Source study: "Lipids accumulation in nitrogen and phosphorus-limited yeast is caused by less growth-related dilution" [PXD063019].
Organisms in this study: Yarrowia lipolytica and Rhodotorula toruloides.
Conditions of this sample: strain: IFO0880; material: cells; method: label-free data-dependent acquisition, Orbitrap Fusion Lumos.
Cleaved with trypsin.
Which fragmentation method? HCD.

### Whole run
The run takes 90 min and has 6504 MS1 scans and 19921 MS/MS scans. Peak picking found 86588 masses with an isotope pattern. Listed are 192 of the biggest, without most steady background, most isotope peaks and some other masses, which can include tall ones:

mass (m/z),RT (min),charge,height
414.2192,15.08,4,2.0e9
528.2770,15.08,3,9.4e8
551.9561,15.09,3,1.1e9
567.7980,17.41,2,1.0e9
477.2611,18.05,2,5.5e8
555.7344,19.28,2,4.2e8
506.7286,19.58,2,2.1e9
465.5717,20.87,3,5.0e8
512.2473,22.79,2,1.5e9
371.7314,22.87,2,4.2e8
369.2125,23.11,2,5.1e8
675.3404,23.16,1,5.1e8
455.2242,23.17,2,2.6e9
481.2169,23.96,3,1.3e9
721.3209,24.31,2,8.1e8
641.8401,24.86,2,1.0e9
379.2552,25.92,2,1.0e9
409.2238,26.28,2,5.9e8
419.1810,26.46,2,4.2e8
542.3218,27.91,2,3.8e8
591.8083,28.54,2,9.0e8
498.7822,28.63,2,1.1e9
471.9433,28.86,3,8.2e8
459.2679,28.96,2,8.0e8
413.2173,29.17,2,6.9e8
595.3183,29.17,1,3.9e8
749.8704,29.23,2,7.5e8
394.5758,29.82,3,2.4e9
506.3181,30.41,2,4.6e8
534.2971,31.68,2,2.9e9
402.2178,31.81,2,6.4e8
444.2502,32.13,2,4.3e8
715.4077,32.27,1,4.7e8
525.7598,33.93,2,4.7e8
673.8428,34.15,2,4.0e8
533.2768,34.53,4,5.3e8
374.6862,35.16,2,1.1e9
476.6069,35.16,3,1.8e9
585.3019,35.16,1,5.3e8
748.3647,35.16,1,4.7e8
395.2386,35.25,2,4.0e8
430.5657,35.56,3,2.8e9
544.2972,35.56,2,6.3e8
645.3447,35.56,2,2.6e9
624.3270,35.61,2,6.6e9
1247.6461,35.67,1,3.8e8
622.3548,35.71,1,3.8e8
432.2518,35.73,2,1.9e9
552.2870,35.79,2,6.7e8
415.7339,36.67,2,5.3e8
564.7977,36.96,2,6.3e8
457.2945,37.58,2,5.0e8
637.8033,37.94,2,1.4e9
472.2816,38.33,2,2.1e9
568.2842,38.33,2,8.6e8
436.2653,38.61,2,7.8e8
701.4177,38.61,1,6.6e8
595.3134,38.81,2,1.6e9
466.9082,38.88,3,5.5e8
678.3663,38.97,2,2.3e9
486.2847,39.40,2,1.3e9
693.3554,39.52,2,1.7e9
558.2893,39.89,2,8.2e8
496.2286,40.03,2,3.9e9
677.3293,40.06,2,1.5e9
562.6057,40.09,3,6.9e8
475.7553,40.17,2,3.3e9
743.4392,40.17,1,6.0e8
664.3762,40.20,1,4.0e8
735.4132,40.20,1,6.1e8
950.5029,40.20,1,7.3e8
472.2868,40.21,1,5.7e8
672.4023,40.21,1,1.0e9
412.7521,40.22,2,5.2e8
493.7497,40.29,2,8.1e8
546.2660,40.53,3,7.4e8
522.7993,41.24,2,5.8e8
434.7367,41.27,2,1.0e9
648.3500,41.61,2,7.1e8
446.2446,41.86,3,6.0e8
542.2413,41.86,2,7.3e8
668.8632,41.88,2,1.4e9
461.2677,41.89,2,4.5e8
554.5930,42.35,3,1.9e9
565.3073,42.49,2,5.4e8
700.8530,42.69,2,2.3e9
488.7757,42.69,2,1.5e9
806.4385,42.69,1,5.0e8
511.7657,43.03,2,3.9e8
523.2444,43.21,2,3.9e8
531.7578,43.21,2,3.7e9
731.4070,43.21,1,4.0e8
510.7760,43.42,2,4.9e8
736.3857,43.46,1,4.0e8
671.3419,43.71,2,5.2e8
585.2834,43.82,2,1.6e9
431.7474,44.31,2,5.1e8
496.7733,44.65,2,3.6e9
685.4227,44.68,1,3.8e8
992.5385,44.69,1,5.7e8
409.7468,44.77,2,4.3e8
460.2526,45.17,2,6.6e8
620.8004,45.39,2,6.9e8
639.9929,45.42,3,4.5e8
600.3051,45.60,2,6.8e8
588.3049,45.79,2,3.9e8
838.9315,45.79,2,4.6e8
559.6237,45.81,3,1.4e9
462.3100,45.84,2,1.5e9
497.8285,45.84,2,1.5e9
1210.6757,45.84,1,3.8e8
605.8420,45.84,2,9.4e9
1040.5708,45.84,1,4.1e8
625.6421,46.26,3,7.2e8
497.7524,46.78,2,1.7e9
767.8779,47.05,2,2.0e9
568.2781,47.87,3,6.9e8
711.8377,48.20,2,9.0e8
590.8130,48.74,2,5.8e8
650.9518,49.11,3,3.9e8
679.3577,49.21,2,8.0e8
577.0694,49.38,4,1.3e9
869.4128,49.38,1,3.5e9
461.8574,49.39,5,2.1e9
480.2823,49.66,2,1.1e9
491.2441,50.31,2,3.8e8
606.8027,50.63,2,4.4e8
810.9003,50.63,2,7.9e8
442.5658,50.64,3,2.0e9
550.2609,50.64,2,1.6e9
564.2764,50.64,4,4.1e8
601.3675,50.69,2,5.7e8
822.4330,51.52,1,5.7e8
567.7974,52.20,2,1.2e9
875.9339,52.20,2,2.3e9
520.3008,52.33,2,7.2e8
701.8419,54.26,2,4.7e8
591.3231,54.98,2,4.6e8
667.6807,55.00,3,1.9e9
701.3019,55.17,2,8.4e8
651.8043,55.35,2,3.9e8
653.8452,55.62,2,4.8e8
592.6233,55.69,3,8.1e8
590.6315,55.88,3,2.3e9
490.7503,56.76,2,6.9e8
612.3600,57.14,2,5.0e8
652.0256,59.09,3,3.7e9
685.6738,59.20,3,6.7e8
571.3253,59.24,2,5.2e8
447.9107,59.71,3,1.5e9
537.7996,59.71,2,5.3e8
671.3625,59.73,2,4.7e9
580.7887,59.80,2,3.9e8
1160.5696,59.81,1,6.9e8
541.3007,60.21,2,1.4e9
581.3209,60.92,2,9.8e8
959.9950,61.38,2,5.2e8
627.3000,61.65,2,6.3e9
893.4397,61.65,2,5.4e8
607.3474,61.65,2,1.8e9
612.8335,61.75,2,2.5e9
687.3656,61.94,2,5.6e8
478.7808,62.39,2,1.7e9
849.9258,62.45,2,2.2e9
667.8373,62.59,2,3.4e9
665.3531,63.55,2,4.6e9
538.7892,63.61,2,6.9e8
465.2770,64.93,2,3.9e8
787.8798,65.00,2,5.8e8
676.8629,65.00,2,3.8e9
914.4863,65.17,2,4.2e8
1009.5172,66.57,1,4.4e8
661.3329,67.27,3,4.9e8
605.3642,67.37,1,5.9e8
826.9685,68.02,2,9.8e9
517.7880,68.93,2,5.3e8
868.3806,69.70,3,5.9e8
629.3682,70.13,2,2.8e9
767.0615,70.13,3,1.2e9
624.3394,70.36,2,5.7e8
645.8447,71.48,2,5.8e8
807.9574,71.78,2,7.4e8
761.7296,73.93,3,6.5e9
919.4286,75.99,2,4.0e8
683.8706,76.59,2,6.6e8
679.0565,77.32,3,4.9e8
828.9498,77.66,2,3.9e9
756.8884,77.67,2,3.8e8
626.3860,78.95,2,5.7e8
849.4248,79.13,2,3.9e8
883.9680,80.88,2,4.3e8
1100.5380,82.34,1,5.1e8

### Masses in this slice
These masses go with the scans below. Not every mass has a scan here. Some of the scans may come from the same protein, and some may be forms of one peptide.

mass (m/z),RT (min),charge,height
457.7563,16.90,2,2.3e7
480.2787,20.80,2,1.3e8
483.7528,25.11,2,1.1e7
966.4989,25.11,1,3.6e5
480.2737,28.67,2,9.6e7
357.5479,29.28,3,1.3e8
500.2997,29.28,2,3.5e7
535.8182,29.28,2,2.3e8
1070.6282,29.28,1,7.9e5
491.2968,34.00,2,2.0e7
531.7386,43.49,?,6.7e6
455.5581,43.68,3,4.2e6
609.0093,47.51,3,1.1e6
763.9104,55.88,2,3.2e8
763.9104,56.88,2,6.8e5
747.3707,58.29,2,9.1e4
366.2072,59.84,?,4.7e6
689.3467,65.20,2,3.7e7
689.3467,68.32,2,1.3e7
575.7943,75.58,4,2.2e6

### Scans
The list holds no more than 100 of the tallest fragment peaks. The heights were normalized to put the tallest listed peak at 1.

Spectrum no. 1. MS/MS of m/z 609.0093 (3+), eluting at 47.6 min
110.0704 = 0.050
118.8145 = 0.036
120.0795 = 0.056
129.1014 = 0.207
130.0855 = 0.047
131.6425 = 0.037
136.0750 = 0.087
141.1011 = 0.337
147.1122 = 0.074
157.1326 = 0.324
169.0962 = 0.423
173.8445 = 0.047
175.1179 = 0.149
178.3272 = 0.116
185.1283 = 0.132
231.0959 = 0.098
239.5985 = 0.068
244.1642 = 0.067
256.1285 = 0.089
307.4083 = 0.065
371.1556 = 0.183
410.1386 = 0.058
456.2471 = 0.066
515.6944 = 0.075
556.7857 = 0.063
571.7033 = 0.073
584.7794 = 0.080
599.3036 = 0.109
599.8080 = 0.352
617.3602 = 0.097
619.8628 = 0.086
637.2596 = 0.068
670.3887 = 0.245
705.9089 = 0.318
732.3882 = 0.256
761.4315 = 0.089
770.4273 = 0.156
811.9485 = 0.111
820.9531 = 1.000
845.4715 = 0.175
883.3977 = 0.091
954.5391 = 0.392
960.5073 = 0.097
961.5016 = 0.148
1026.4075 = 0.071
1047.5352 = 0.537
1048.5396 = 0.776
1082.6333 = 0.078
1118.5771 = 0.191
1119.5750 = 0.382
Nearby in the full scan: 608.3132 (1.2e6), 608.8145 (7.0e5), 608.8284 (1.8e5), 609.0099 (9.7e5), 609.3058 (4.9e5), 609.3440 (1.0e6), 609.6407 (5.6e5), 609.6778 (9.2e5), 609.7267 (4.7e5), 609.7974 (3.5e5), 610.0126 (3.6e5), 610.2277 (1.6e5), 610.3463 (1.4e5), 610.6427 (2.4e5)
Peak identities: a(2) (157.1326) | y(1) (175.1179) | b(2) (185.1283) | y(11)^2 (619.8628) | y(12)^2 (670.3887) | y(13)^2 (705.9089) | b(15)^2 (761.4315) | y(14)^2 (770.4273) | y(15)-H2O^2 (811.9485) | y(15)^2 (820.9531) | y(8) (954.5391) | y(9) (1082.6333)
First choice: AITEATGVKPVVNQIER
How sure: 0.99
From: Xylose reductase (FGENESH: predicted gene_11.74, A0A0K3CLY8)

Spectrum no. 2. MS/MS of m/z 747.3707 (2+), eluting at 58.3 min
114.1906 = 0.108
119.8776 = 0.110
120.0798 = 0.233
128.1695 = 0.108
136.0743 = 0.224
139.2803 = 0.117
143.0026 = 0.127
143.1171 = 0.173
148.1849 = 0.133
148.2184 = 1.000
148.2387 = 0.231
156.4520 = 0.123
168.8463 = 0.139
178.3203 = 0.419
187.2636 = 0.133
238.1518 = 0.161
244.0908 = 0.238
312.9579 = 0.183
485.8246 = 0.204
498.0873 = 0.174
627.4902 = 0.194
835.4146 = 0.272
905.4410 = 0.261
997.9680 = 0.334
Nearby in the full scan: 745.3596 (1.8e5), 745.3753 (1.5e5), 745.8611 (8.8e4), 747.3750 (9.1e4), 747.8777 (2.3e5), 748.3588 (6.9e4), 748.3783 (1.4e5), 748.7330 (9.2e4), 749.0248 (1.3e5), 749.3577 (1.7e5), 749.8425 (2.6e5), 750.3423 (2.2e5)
Peak identities: -
First choice: none found

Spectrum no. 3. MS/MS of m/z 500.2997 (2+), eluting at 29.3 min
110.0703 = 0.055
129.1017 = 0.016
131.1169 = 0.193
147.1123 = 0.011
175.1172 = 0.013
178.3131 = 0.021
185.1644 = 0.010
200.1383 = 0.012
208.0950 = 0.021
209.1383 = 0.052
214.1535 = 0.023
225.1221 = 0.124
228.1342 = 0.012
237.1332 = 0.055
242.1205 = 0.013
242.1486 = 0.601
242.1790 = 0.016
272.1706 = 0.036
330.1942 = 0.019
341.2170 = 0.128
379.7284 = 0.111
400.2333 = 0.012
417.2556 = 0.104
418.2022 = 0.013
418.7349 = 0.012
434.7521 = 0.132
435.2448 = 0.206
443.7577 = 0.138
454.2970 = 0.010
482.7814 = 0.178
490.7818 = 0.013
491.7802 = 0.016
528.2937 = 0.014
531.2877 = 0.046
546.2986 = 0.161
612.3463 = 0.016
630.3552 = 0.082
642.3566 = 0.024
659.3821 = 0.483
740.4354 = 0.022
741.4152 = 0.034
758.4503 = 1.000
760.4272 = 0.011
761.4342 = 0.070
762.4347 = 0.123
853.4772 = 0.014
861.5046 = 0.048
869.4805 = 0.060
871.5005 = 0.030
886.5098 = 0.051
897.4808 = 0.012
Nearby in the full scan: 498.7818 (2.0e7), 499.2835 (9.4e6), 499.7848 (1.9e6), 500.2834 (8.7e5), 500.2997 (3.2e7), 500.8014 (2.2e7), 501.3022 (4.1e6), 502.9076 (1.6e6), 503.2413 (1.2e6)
Peak identities: y(1)-H2O (129.1017) | y(1) (147.1123) | int(QV-CO) (200.1383) | a(2) (214.1535) | b(2)-NH3 (225.1221) | int(QV) (228.1342) | b(2) (242.1486) | y(5)^2 (330.1942) | b(3) (341.2170) | y(6)^2 (379.7284) | y(3)-NH3 (400.2333) | y(3) (417.2556) | b(7)-NH3^2 (418.7349) | y(7)-H2O^2 (434.7521) | y(7)-NH3^2 (435.2448) | y(7)^2 (443.7577) | b(4) (454.2970) | y(4) (546.2986) | y(5)-NH3 (642.3566) | y(5) (659.3821) | y(6)-H2O (740.4354) | y(6) (758.4503) | y(7)-NH3 (869.4805) | y(7) (886.5098)
First choice: LQVLENRK
How sure: 0.99
From: alanine--glyoxylate transaminase (Rt10032_c06g2900, A0A511KES7)

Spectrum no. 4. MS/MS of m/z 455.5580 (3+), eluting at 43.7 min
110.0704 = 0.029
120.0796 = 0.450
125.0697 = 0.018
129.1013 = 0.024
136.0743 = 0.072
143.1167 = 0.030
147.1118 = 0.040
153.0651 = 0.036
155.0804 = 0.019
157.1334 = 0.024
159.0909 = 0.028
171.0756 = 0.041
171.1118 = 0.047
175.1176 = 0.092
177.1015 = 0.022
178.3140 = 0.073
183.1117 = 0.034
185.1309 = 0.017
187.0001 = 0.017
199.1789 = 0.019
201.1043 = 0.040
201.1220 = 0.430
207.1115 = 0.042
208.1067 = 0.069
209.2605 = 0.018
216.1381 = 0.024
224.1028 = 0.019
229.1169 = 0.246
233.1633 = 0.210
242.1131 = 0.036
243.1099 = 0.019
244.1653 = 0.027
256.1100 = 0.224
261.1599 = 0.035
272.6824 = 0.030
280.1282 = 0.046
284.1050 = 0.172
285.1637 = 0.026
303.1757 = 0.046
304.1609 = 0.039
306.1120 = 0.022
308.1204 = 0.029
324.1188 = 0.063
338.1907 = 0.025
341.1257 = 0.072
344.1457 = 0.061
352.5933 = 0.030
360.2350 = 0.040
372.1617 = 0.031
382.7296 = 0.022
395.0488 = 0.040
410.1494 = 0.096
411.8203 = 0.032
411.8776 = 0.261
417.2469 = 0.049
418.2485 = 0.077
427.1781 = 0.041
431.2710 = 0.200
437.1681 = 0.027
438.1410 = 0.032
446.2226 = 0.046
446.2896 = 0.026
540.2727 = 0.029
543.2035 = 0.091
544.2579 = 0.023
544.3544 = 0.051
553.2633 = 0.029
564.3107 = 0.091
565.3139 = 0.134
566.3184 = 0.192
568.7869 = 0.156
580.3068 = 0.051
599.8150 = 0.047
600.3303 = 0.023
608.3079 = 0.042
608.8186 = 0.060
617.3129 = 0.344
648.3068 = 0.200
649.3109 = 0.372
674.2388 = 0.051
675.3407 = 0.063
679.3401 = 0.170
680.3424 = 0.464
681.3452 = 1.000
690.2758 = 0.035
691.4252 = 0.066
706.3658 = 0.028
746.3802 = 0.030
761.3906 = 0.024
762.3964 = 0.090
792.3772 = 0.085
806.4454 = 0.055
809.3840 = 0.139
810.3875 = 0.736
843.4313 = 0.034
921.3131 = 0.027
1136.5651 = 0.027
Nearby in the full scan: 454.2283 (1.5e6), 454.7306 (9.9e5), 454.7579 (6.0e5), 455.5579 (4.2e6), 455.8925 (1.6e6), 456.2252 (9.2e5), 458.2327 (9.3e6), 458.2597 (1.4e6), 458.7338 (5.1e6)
Peak identities: F immonium (120.0796) | y(1)-H2O (129.1013) | y(1) (147.1118) | a(2) (201.1043) | y(4)^2 (216.1381) | y(5)^2 (272.6824) | y(3) (360.2350) | y(12)^3 (411.8776) | y(4) (431.2710) | y(10)^2 (540.2727) | y(5) (544.3544) | y(11)^2 (568.7869) | y(12)-H2O^2 (608.3079) | y(12)^2 (617.3129) | b(7) (674.2388) | y(6) (691.4252) | y(7) (806.4454) | y(11) (1136.5651)
First choice: MPGSDADFLAGRK
How sure: 0.99
From: FGENESH: predicted gene_7.313 protein (FGENESH: predicted gene_7.313, A0A0K3CHG7)

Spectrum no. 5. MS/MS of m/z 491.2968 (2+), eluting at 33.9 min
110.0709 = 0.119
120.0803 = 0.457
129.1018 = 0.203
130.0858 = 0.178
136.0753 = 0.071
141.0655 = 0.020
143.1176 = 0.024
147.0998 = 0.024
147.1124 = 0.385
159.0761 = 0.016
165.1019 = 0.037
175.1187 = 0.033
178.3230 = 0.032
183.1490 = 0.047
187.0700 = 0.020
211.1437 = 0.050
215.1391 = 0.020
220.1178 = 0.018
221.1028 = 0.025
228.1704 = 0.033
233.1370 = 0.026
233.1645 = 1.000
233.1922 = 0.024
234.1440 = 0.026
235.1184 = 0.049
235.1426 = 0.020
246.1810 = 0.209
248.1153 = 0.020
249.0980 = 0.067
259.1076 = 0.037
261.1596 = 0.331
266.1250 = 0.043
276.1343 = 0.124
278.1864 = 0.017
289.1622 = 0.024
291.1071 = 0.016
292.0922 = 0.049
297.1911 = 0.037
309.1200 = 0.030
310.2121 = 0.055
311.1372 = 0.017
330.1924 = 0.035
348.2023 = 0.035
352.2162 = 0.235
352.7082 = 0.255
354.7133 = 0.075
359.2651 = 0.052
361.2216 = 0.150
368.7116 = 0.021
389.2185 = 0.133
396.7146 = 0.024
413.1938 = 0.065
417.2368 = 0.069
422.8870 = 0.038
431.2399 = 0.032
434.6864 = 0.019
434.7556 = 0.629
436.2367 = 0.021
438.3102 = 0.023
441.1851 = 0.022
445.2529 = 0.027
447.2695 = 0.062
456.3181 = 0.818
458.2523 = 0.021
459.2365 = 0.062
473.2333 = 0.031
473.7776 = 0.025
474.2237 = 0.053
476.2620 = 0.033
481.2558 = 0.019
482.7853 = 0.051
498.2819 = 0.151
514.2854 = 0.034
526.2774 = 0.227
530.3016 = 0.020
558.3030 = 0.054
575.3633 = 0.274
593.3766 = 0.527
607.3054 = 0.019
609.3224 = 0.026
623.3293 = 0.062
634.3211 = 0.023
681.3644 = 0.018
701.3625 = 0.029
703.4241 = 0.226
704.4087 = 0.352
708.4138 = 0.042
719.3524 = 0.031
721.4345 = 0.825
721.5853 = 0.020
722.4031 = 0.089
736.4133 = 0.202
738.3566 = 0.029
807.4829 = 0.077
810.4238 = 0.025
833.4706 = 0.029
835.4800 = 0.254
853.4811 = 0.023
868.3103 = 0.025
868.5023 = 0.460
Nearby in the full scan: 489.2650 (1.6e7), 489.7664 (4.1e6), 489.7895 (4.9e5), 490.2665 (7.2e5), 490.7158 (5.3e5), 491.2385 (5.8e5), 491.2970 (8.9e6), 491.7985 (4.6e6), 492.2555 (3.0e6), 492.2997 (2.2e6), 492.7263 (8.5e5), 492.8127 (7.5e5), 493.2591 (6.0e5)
Peak identities: H immonium (110.0709) | F immonium (120.0803) | y(1)-H2O (129.1018) | y(1)-NH3 (130.0858) | y(1) (147.1124) | int(PI-CO) (183.1490) | int(PI) (211.1437) | y(2)-H2O (228.1704) | a(2) (233.1645) | int(HP) (235.1184) | y(2) (246.1810) | b(2) (261.1596) | int(QH) (266.1250) | int(FQ) (276.1343) | y(5)^2 (297.1911) | int(PIV) (310.2121) | int(HPI) (348.2023) | y(6)-NH3^2 (352.7082) | y(3) (359.2651) | y(6)^2 (361.2216) | b(6)^2 (368.7116) | b(3) (389.2185) | int(FQH) (413.1938) | y(7)^2 (434.7556) | y(4)-H2O (438.3102) | int(HPIV) (447.2695) | y(4) (456.3181) | int(QHPI) (476.2620) | prec-NH3^2 (482.7853) | a(4) (498.2819) | b(4) (526.2774) | y(5) (593.3766) | b(5) (623.3293) | y(6)-NH3 (704.4087) | a(6) (708.4138) | y(6) (721.4345) | b(6) (736.4133) | a(7) (807.4829) | b(7) (835.4800) | y(7) (868.5023)
First choice: LFQHPIVK
How sure: 0.99
From: Xylose reductase (FGENESH: predicted gene_11.74, A0A0K3CLY8)

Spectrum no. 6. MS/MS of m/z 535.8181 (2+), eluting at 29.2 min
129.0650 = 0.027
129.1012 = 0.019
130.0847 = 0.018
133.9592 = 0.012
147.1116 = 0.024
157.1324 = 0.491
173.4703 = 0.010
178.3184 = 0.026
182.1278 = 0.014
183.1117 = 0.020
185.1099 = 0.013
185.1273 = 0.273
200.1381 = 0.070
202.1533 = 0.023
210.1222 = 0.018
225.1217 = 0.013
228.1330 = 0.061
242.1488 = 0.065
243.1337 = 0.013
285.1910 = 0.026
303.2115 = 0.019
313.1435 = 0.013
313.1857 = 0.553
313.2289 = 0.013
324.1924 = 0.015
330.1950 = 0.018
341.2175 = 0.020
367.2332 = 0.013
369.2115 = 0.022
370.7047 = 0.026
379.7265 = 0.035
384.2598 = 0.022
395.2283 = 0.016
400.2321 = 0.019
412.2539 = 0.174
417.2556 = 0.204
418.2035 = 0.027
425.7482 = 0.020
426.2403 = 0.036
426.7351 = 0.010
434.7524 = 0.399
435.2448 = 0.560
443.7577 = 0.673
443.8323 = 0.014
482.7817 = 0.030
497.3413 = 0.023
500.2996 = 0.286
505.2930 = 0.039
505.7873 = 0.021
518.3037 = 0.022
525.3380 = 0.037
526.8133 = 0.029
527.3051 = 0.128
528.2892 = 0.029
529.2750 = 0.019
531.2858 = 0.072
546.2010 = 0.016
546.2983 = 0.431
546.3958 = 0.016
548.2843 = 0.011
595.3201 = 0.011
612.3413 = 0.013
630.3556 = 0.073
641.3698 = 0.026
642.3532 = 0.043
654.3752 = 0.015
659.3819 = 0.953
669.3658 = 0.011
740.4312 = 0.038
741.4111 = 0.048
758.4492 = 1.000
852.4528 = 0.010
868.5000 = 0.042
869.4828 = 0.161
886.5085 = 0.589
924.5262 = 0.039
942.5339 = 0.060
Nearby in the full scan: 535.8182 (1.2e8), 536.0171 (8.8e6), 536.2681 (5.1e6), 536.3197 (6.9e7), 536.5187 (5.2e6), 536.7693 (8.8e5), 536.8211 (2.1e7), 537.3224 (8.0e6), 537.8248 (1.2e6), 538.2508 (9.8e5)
Against scan 3, the neutral mass is about 71.04 Da heavier. The two peak together, so the shorter may have broken off the longer in the ion source. The peaks in common include that scan's y(3), y(4), y(5), y(5)^2, y(6), y(6)^2, y(7) and y(7)^2. Moved by the same mass: scan 3's b(2) to 313.1857 (b(3) here), b(3) to 412.2539 (b(4) here), b(4) to 525.3380 (b(5) here).
Peak identities: y(1)-H2O (129.1012) | y(1)-NH3 (130.0847) | y(1) (147.1116) | a(2) (157.1324) | b(2) (185.1273) | int(QV-CO) (200.1381) | int(LE-H2O) (225.1217) | int(QV) (228.1330) | int(LQ) (242.1488) | int(LE) (243.1337) | a(3) (285.1910) | y(2) (303.2115) | b(3) (313.1857) | y(5)^2 (330.1950) | int(LQV) (341.2175) | y(6)^2 (379.7265) | a(4) (384.2598) | b(4)-NH3 (395.2283) | y(3)-NH3 (400.2321) | b(4) (412.2539) | y(3) (417.2556) | y(7)-H2O^2 (434.7524) | y(7)-NH3^2 (435.2448) | y(7)^2 (443.7577) | a(5) (497.3413) | y(8)^2 (500.2996) | b(5) (525.3380) | prec-H2O^2 (526.8133) | prec-NH3^2 (527.3051) | y(4)-H2O (528.2892) | y(4)-NH3 (529.2750) | y(4) (546.2983) | y(5)-H2O (641.3698) | y(5)-NH3 (642.3532) | b(6) (654.3752) | y(5) (659.3819) | y(6) (758.4492) | y(7)-H2O (868.5000) | y(7)-NH3 (869.4828) | y(7) (886.5085) | b(8) (924.5262)
First choice: ALQVLENRK
How sure: 0.99
From: alanine--glyoxylate transaminase (Rt10032_c06g2900, A0A511KES7)

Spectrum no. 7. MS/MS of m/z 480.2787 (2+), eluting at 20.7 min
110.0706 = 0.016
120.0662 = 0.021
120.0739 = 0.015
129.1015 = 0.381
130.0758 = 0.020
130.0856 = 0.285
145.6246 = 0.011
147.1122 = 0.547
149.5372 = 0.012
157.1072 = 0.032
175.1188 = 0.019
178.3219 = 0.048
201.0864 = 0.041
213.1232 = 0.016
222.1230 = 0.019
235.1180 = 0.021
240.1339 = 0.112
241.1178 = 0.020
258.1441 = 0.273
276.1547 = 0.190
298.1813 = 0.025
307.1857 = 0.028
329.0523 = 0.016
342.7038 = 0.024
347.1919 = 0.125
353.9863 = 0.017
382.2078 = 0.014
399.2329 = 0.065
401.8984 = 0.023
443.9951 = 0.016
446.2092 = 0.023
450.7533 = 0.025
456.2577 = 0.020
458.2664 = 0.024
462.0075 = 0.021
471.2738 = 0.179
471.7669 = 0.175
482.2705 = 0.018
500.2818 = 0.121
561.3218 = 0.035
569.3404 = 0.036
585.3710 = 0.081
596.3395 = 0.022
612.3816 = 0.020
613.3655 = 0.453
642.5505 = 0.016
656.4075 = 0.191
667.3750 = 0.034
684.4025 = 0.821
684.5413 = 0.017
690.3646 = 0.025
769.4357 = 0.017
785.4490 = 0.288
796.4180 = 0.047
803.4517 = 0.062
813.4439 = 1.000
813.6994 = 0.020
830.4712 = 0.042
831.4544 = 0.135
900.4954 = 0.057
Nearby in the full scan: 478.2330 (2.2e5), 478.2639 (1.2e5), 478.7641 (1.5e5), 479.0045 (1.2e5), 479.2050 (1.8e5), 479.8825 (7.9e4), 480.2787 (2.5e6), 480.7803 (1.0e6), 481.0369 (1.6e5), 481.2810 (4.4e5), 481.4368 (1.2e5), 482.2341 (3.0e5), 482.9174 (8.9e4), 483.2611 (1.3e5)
Peak identities: y(1)-H2O (129.1015) | y(1)-NH3 (130.0856) | y(1) (147.1122) | int(AE) (201.0864) | y(2)-H2O (258.1441) | y(2) (276.1547) | b(5)-H2O^2 (298.1813) | b(5)^2 (307.1857) | b(6)^2 (342.7038) | y(3) (347.1919) | b(3)-NH3 (382.2078) | b(3) (399.2329) | prec-H2O^2 (471.2738) | prec-NH3^2 (471.7669) | b(4)-H2O (482.2705) | b(4) (500.2818) | y(5) (561.3218) | a(5) (585.3710) | b(5)-NH3 (596.3395) | b(5) (613.3655) | a(6) (656.4075) | b(6)-NH3 (667.3750) | b(6) (684.4025) | y(6) (690.3646) | a(7) (785.4490) | b(7)-NH3 (796.4180) | y(7) (803.4517) | b(7) (813.4439)
First choice: RIETLAEK
How sure: 0.99
From: alanine--glyoxylate transaminase (Rt10032_c06g2900, A0A511KES7)

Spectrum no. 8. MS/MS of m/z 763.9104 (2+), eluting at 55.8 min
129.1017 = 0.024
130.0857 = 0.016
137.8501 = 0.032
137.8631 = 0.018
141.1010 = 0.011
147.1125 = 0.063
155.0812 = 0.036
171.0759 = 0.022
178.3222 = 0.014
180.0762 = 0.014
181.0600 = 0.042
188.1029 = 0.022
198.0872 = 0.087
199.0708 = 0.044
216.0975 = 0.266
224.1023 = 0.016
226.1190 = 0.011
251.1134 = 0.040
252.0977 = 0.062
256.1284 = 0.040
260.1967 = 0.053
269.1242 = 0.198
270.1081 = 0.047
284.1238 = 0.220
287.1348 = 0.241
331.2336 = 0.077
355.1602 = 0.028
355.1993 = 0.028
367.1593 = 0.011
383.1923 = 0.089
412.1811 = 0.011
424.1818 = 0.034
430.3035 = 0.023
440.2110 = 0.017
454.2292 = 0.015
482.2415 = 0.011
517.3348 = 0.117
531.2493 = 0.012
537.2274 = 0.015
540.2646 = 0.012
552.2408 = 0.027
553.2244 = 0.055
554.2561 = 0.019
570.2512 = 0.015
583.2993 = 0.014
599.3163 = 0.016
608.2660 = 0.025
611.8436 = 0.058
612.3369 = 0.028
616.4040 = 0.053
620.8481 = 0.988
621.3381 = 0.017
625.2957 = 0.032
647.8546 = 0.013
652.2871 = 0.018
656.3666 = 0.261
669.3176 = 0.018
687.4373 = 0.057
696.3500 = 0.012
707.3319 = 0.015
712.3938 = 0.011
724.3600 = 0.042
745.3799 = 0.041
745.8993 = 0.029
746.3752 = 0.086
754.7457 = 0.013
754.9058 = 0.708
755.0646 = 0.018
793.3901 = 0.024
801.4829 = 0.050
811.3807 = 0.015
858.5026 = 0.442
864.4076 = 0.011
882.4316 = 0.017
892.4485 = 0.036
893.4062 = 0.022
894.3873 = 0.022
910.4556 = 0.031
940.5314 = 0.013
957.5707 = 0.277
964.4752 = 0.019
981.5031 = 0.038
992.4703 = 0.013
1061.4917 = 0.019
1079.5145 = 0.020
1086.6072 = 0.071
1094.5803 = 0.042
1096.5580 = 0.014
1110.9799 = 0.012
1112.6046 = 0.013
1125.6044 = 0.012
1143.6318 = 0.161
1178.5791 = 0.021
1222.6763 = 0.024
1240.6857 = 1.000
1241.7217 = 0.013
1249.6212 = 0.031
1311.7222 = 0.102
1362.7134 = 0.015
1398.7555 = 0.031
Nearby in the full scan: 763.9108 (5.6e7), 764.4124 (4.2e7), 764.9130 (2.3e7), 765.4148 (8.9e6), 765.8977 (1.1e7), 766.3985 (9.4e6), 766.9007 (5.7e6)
Peak identities: y(1)-H2O (129.1017) | y(1)-NH3 (130.0857) | y(1) (147.1125) | int(PG) (155.0812) | a(2) (188.1029) | b(2)-H2O (198.0872) | b(2)-NH3 (199.0708) | b(2) (216.0975) | int(APG) (226.1190) | int(SAP) (256.1284) | y(2) (260.1967) | b(3)-H2O (269.1242) | b(3)-NH3 (270.1081) | int(PGE) (284.1238) | b(3) (287.1348) | y(3) (331.2336) | int(APGE) (355.1602) | b(4)-NH3 (367.1593) | int(PGEV) (383.1923) | b(5)-NH3 (424.1818) | y(4) (430.3035) | int(PGEVG) (440.2110) | y(5) (517.3348) | b(6)-H2O (552.2408) | b(6)-NH3 (553.2244) | int(PGEVGN) (554.2561) | b(6) (570.2512) | y(13)-H2O^2 (611.8436) | y(13)-NH3^2 (612.3369) | y(6) (616.4040) | y(13)^2 (620.8481) | y(14)-NH3^2 (647.8546) | b(7)-NH3 (652.2871) | y(14)^2 (656.3666) | b(7) (669.3176) | y(7) (687.4373) | prec-H2O^2 (754.9058) | y(8) (801.4829) | y(9) (858.5026) | b(10)-H2O (893.4062) | b(10)-NH3 (894.3873) | y(10) (957.5707) | b(11)-H2O (992.4703) | b(12)-H2O (1079.5145) | y(11) (1086.6072) | y(12) (1143.6318) | b(13)-H2O (1178.5791) | y(13)-H2O (1222.6763) | y(13) (1240.6857) | b(14)-H2O (1249.6212) | y(14) (1311.7222) | y(15) (1398.7555)
First choice: QSAPGEVGNAVSVALK
How sure: 0.99
From: Xylose reductase (FGENESH: predicted gene_11.74, A0A0K3CLY8)

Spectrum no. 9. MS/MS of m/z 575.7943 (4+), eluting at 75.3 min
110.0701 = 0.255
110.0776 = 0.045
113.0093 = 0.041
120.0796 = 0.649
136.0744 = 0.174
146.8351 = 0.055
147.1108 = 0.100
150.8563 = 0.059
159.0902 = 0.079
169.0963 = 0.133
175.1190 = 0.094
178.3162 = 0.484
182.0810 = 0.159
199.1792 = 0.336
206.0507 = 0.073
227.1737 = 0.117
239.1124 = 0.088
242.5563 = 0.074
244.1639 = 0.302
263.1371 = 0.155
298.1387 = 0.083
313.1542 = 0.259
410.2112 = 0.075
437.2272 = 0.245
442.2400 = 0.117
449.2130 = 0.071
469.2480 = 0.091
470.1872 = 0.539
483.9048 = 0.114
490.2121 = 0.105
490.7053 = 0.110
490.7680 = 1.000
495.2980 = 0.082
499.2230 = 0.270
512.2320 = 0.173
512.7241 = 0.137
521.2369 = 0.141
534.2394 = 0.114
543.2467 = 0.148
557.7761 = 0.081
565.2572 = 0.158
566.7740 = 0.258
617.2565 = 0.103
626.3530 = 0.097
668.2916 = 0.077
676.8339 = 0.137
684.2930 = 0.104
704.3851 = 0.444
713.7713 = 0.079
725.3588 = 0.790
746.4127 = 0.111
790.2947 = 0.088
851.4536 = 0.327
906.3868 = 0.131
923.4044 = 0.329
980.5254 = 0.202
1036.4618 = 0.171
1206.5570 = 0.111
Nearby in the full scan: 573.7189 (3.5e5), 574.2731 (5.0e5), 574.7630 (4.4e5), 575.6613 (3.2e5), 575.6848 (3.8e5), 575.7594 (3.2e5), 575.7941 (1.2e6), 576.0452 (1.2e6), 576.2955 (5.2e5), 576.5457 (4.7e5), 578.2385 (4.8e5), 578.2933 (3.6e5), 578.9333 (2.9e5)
Peak identities: H immonium (110.0701) | F immonium (120.0796) | y(1) (147.1108) | W immonium (159.0902) | int(PA) (169.0963) | y(2) (244.1639) | int(PAE) (298.1387) | b(3) (437.2272) | y(7)^2 (442.2400) | int(PAEGD) (470.1872) | y(13)^3 (483.9048) | y(8)^2 (490.7680) | y(12)^2 (676.8339) | b(6) (704.3851) | y(13)^2 (725.3588) | y(6) (746.4127) | b(7) (851.4536) | y(8) (980.5254)
First choice: IHWPVAFPAEGDPHQNLFPK
How sure: 0.90
From: Xylose reductase (FGENESH: predicted gene_11.74, A0A0K3CLY8)

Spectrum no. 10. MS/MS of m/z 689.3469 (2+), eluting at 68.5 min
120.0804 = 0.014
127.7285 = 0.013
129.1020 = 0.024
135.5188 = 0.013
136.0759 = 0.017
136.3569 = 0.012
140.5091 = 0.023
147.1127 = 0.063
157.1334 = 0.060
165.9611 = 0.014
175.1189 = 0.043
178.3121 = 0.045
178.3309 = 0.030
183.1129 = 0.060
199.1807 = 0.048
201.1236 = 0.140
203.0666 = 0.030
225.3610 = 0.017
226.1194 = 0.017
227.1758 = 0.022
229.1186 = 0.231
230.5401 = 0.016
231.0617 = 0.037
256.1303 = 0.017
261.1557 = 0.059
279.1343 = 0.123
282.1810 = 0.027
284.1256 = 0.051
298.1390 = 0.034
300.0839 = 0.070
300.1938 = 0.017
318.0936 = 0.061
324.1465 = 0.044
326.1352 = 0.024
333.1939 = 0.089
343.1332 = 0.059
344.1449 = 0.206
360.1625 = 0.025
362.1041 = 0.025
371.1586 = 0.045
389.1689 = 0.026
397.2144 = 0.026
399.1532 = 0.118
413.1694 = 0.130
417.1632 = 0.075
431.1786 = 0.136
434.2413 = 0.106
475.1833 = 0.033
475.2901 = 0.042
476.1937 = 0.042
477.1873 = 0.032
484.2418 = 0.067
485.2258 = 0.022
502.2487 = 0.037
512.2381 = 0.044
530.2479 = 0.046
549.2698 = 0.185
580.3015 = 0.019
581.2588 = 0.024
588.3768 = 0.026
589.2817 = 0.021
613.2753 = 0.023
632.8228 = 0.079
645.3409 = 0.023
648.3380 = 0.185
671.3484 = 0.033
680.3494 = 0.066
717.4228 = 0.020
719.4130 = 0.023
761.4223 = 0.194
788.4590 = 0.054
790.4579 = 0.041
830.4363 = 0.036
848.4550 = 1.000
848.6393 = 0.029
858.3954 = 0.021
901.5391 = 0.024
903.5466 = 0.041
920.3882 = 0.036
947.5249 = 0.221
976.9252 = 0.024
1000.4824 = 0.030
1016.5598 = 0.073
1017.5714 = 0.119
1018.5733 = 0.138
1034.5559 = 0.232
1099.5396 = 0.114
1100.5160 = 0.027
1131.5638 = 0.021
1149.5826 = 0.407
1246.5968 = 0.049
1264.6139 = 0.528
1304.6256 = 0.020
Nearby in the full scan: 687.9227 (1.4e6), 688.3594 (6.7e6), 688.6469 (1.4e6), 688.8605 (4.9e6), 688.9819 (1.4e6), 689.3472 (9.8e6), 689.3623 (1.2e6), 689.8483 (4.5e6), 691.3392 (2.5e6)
Peak identities: y(1)-H2O (129.1020) | y(1) (147.1127) | a(2) (201.1236) | int(DS) (203.0666) | b(2) (229.1186) | int(DD) (231.0617) | int(VSL-H2O) (282.1810) | int(DDS-H2O) (300.0839) | int(VSL) (300.1938) | int(DDS) (318.0936) | b(3)-H2O (326.1352) | y(2) (333.1939) | b(3) (344.1449) | int(DSVS) (389.1689) | b(4)-H2O (413.1694) | int(DDSV) (417.1632) | b(4) (431.1786) | y(3) (434.2413) | b(5)-H2O (512.2381) | b(5) (530.2479) | y(4) (549.2698) | y(5) (648.3380) | prec-H2O^2 (680.3494) | y(6) (761.4223) | y(7)-H2O (830.4363) | y(7) (848.4550) | y(8) (947.5249) | y(9) (1034.5559) | y(10)-H2O (1131.5638) | y(10) (1149.5826) | y(11)-H2O (1246.5968) | y(11) (1264.6139)
First choice: IDDSVSLVDTWK
How sure: 0.99
From: Xylose reductase (FGENESH: predicted gene_11.74, A0A0K3CLY8)

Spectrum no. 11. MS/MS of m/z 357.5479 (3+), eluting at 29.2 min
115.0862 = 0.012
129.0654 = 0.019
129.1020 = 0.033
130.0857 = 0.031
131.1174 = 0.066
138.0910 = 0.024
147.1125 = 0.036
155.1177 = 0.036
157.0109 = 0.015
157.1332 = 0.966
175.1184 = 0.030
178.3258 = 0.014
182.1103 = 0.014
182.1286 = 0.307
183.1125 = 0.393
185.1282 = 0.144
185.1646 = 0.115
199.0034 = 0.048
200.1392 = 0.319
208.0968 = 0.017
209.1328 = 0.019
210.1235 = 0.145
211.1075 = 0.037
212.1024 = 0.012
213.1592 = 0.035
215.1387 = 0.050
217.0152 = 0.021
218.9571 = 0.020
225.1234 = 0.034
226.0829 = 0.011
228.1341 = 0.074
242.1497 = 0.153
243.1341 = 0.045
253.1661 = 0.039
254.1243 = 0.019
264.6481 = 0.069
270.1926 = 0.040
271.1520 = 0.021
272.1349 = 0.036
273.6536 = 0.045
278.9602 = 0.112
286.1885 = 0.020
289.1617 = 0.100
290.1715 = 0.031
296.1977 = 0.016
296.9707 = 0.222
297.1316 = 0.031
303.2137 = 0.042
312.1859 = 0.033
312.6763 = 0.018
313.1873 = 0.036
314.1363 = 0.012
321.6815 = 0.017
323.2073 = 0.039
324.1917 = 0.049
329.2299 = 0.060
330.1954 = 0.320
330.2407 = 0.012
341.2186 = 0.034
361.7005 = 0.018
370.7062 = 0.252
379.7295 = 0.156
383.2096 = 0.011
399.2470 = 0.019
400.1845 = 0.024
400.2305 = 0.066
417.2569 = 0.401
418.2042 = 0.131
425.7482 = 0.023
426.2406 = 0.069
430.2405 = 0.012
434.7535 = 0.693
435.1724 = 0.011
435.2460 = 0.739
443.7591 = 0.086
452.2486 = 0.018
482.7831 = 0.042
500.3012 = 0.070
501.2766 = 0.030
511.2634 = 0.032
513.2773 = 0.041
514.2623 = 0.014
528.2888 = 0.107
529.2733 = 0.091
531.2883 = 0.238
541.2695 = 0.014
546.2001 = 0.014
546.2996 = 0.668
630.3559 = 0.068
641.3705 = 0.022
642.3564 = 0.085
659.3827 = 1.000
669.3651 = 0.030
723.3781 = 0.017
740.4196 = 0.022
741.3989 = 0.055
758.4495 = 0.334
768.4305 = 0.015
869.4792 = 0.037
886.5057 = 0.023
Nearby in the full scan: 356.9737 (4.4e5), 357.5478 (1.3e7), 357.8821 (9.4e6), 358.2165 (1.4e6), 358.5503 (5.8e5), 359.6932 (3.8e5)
The same neutral mass as scan 6, at another charge and at about the same time. The peaks in common include scan 6's y(4), y(5), y(5)^2, y(6), y(6)^2, y(7), y(7)^2 and y(8)^2.
Peak identities: y(1)-H2O (129.1020) | y(1)-NH3 (130.0857) | y(1) (147.1125) | a(2) (157.1332) | b(2) (185.1282) | int(VL-CO) (185.1646) | int(QV-CO) (200.1392) | y(3)^2 (209.1328) | int(VL) (213.1592) | int(LE-CO) (215.1387) | int(LE-H2O) (225.1234) | int(QV) (228.1341) | int(LQ) (242.1497) | int(LE) (243.1341) | y(4)-H2O^2 (264.6481) | int(NR) (271.1520) | y(4)^2 (273.6536) | y(2)-NH3 (286.1885) | y(2) (303.2137) | b(3) (313.1873) | y(5)-NH3^2 (321.6815) | y(5)^2 (330.1954) | int(LQV) (341.2186) | y(6)^2 (379.7295) | y(3)-H2O (399.2470) | y(3)-NH3 (400.2305) | y(3) (417.2569) | y(7)-H2O^2 (434.7535) | y(7)-NH3^2 (435.2460) | y(7)^2 (443.7591) | y(8)^2 (500.3012) | int(LENR) (513.2773) | y(4)-H2O (528.2888) | y(4)-NH3 (529.2733) | y(4) (546.2996) | y(5)-H2O (641.3705) | y(5)-NH3 (642.3564) | y(5) (659.3827) | y(6) (758.4495) | b(7) (768.4305) | y(7)-NH3 (869.4792) | y(7) (886.5057)
First choice: ALQVLENRK
How sure: 0.99
From: alanine--glyoxylate transaminase (Rt10032_c06g2900, A0A511KES7)

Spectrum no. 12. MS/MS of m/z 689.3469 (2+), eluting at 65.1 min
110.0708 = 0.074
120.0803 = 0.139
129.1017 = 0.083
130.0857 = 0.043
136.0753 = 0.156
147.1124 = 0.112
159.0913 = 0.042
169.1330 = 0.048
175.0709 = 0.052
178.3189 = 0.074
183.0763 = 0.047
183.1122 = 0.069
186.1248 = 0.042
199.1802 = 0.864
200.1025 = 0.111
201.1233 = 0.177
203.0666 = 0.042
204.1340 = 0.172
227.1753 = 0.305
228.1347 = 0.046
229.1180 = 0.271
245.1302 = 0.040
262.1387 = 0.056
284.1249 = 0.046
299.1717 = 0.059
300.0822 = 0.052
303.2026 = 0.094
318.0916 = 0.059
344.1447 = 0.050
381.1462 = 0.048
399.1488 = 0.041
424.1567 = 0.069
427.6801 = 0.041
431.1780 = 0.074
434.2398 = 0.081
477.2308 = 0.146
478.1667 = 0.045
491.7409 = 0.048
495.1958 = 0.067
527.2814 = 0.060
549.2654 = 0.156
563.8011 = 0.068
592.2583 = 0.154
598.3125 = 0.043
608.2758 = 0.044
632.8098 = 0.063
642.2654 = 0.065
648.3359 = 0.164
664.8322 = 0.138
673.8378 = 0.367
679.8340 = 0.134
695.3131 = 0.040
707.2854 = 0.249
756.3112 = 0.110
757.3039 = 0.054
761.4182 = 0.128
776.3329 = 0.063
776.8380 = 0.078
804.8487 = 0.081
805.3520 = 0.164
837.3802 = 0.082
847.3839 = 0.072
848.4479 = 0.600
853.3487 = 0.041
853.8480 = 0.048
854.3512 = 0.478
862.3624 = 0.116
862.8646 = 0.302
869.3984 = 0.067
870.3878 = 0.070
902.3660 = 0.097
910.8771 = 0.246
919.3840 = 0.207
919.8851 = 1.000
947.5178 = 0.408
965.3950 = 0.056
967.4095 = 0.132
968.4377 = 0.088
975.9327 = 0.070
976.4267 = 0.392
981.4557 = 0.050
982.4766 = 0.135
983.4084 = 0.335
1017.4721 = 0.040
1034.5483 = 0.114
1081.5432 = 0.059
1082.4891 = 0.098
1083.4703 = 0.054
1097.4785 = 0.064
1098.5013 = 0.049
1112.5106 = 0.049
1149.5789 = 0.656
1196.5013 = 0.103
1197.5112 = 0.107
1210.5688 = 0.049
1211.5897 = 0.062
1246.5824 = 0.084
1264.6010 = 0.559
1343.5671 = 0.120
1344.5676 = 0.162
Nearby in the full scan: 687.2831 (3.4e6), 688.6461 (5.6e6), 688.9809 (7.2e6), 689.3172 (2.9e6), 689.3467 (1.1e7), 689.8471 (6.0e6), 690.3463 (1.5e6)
Same precursor as scan 10, but 3 min earlier. Shared peaks include scan 10's y(4), y(5), y(6), y(7), y(8), y(9), y(10) and y(11).
Peak identities: y(1)-H2O (129.1017) | y(1)-NH3 (130.0857) | y(1) (147.1124) | W immonium (159.0913) | a(2) (201.1233) | b(2) (229.1180) | int(DDS-H2O) (300.0822) | int(DDS) (318.0916) | b(3) (344.1447) | b(4) (431.1780) | y(3) (434.2398) | y(4) (549.2654) | y(11)^2 (632.8098) | y(5) (648.3359) | y(6) (761.4182) | y(7) (848.4479) | y(8) (947.5178) | y(9) (1034.5483) | y(10) (1149.5789) | y(11)-H2O (1246.5824) | y(11) (1264.6010)
First choice: IDDSVSLVDTWK
How sure: 0.99
From: Xylose reductase (FGENESH: predicted gene_11.74, A0A0K3CLY8)

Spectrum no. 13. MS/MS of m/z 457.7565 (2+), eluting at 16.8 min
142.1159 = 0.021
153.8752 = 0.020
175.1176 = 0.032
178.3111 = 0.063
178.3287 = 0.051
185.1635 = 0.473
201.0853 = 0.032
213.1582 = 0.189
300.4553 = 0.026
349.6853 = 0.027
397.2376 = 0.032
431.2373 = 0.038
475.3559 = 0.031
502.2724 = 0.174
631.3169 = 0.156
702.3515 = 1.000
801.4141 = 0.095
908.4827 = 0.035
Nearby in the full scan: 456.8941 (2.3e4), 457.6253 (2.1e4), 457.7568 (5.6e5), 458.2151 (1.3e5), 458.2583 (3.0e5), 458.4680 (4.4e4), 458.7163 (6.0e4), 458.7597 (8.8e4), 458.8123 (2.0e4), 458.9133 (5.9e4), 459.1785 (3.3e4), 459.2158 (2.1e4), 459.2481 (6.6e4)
Peak identities: y(1) (175.1176) | a(2) (185.1635) | int(AE) (201.0853) | b(2) (213.1582) | y(3) (431.2373) | y(4) (502.2724) | y(5) (631.3169) | y(6) (702.3515) | y(7) (801.4141)
First choice: LVAEAQQR
How sure: 0.95
From: alanine--glyoxylate transaminase (Rt10032_c06g2900, A0A511KES7)

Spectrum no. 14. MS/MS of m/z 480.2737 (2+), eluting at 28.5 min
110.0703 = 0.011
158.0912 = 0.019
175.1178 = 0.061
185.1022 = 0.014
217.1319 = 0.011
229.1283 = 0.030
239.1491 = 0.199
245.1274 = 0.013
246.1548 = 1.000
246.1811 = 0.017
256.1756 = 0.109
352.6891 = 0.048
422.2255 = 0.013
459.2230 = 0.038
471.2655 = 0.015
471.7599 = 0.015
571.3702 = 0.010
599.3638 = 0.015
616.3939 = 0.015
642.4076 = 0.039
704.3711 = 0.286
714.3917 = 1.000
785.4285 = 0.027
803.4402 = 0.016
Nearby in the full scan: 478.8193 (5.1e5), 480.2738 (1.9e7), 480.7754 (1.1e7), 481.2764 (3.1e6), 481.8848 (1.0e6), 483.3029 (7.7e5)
Peak identities: y(1)-NH3 (158.0912) | y(1) (175.1178) | int(PF-CO) (217.1319) | y(2)-NH3 (229.1283) | b(2)-NH3 (239.1491) | int(PF) (245.1274) | y(2) (246.1548) | b(2) (256.1756) | y(6)^2 (352.6891) | y(7)-NH3^2 (422.2255) | int(PFVD) (459.2230) | prec-H2O^2 (471.2655) | prec-NH3^2 (471.7599) | a(5) (571.3702) | b(5) (599.3638) | y(6) (704.3711) | b(6) (714.3917) | b(7) (785.4285)
First choice: VRPFVDAR
How sure: 0.98
From: alanine--glyoxylate transaminase (Rt10032_c06g2900, A0A511KES7)

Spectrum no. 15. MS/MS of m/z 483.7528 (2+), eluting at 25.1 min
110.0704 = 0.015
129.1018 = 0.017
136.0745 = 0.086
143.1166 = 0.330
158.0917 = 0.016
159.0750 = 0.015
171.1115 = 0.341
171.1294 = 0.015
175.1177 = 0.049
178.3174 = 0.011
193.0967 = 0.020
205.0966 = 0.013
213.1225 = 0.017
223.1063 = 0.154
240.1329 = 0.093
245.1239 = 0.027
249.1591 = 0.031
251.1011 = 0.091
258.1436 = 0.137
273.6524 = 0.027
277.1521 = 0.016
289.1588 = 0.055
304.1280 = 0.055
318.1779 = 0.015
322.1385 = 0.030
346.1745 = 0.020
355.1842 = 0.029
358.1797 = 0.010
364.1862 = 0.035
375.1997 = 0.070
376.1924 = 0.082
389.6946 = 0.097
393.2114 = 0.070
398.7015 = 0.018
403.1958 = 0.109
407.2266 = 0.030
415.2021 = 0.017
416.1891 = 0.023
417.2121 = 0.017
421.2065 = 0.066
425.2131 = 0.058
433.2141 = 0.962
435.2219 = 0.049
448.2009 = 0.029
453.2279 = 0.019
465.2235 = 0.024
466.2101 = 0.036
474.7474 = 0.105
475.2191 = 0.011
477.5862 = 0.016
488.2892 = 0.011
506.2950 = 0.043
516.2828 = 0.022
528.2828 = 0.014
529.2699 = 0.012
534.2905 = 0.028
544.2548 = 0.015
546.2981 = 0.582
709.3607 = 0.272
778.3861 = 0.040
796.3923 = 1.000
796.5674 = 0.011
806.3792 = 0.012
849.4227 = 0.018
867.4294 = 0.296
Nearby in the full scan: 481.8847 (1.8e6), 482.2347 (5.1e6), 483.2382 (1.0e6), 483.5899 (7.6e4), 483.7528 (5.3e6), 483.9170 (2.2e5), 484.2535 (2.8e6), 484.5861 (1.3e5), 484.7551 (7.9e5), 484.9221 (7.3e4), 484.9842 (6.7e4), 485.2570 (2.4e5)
Peak identities: Y immonium (136.0745) | a(2) (143.1166) | y(1)-NH3 (158.0917) | int(AS) (159.0750) | b(2) (171.1115) | y(1) (175.1177) | int(SY-CO) (223.1063) | b(3)-H2O (240.1329) | int(YI-CO) (249.1591) | int(SY) (251.1011) | b(3) (258.1436) | y(6)^2 (273.6524) | int(YI) (277.1521) | y(3) (289.1588) | int(ASY-H2O) (304.1280) | int(ASY) (322.1385) | y(7)-H2O^2 (346.1745) | y(7)^2 (355.1842) | y(4)-H2O (358.1797) | int(SYI) (364.1862) | y(4) (376.1924) | y(8)-H2O^2 (389.6946) | a(4) (393.2114) | y(8)^2 (398.7015) | b(4)-H2O (403.1958) | y(5)-H2O (415.2021) | y(5)-NH3 (416.1891) | b(4) (421.2065) | y(9)-H2O^2 (425.2131) | y(5) (433.2141) | int(ASYI) (435.2219) | prec-H2O^2 (474.7474) | a(5) (506.2950) | b(5)-H2O (516.2828) | y(6)-H2O (528.2828) | y(6)-NH3 (529.2699) | b(5) (534.2905) | y(6) (546.2981) | y(7) (709.3607) | y(8)-H2O (778.3861) | y(8) (796.3923) | y(9)-H2O (849.4227) | y(9) (867.4294)
First choice: VASYIGSGGR
How sure: 0.99
From: FGENESH: predicted gene_7.313 protein (FGENESH: predicted gene_7.313, A0A0K3CHG7)

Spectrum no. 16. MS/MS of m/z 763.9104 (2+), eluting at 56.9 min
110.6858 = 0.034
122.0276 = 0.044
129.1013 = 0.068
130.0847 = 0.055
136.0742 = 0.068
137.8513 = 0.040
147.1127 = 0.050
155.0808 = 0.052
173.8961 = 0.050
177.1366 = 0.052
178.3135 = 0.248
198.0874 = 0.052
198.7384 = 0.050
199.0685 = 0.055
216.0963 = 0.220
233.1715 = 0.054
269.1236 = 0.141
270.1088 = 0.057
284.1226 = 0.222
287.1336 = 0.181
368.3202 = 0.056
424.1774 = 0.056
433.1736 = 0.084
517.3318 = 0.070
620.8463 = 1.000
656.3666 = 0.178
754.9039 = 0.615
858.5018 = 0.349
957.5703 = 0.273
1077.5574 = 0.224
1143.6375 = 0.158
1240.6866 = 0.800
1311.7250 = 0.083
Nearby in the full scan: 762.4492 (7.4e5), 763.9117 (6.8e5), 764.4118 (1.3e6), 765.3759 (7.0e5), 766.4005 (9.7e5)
The same precursor as scan 8. The peaks in common include that scan's y(5), y(9), y(10), y(12), y(13), y(13)^2, y(14) and y(14)^2.
Peak identities: y(1)-H2O (129.1013) | y(1)-NH3 (130.0847) | y(1) (147.1127) | int(PG) (155.0808) | b(2)-H2O (198.0874) | b(2)-NH3 (199.0685) | b(2) (216.0963) | b(3)-H2O (269.1236) | b(3)-NH3 (270.1088) | int(PGE) (284.1226) | b(3) (287.1336) | b(5)-NH3 (424.1774) | y(5) (517.3318) | y(13)^2 (620.8463) | y(14)^2 (656.3666) | prec-H2O^2 (754.9039) | y(9) (858.5018) | y(10) (957.5703) | y(12) (1143.6375) | y(13) (1240.6866) | y(14) (1311.7250)
First choice: QSAPGEVGNAVSVALK
How sure: 0.90
From: Xylose reductase (FGENESH: predicted gene_11.74, A0A0K3CLY8)

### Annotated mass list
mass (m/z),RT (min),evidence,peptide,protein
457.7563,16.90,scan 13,LVAEAQQR,alanine--glyoxylate transaminase (A0A511KES7)
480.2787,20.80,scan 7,RIETLAEK,alanine--glyoxylate transaminase (A0A511KES7)
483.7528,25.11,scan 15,VASYIGSGGR,FGENESH: predicted gene_7.313 protein (A0A0K3CHG7)
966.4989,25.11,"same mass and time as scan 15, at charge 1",VASYIGSGGR,FGENESH: predicted gene_7.313 protein (A0A0K3CHG7)
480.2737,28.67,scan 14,VRPFVDAR,alanine--glyoxylate transaminase (A0A511KES7)
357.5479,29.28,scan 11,ALQVLENRK,alanine--glyoxylate transaminase (A0A511KES7)
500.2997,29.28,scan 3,LQVLENRK,alanine--glyoxylate transaminase (A0A511KES7)
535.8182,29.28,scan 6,ALQVLENRK,alanine--glyoxylate transaminase (A0A511KES7)
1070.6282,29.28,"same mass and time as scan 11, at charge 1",ALQVLENRK,alanine--glyoxylate transaminase (A0A511KES7)
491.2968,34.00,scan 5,LFQHPIVK,Xylose reductase (A0A0K3CLY8)
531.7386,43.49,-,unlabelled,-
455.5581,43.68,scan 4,MPGSDADFLAGRK,FGENESH: predicted gene_7.313 protein (A0A0K3CHG7)
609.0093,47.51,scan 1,AITEATGVKPVVNQIER,Xylose reductase (A0A0K3CLY8)
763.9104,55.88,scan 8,QSAPGEVGNAVSVALK,Xylose reductase (A0A0K3CLY8)
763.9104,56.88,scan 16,QSAPGEVGNAVSVALK,Xylose reductase (A0A0K3CLY8)
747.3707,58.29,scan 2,unlabelled,-
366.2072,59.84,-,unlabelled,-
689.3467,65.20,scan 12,IDDSVSLVDTWK,Xylose reductase (A0A0K3CLY8)
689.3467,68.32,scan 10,IDDSVSLVDTWK,Xylose reductase (A0A0K3CLY8)
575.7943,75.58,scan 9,IHWPVAFPAEGDPHQNLFPK,Xylose reductase (A0A0K3CLY8)

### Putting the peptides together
- Scans 1, 5, 8, 9, 10, 12 and 16: 5 peptides of Xylose reductase (FGENESH: predicted gene_11.74, A0A0K3CLY8). These scans cover residues 26-41, 110-129, 137-148, 174-190 and 226-233 of its 326 residues.
- Scans 3, 6, 7, 11, 13 and 14: 5 peptides of alanine--glyoxylate transaminase (Rt10032_c06g2900, A0A511KES7). These scans cover residues 271-278, 283-290, 479-486 and 774-782 of its 955 residues.
- Scans 4 and 15: 2 peptides of FGENESH: predicted gene_7.313 protein (FGENESH: predicted gene_7.313, A0A0K3CHG7). These scans cover residues 335-347 and 408-417 of its 855 residues.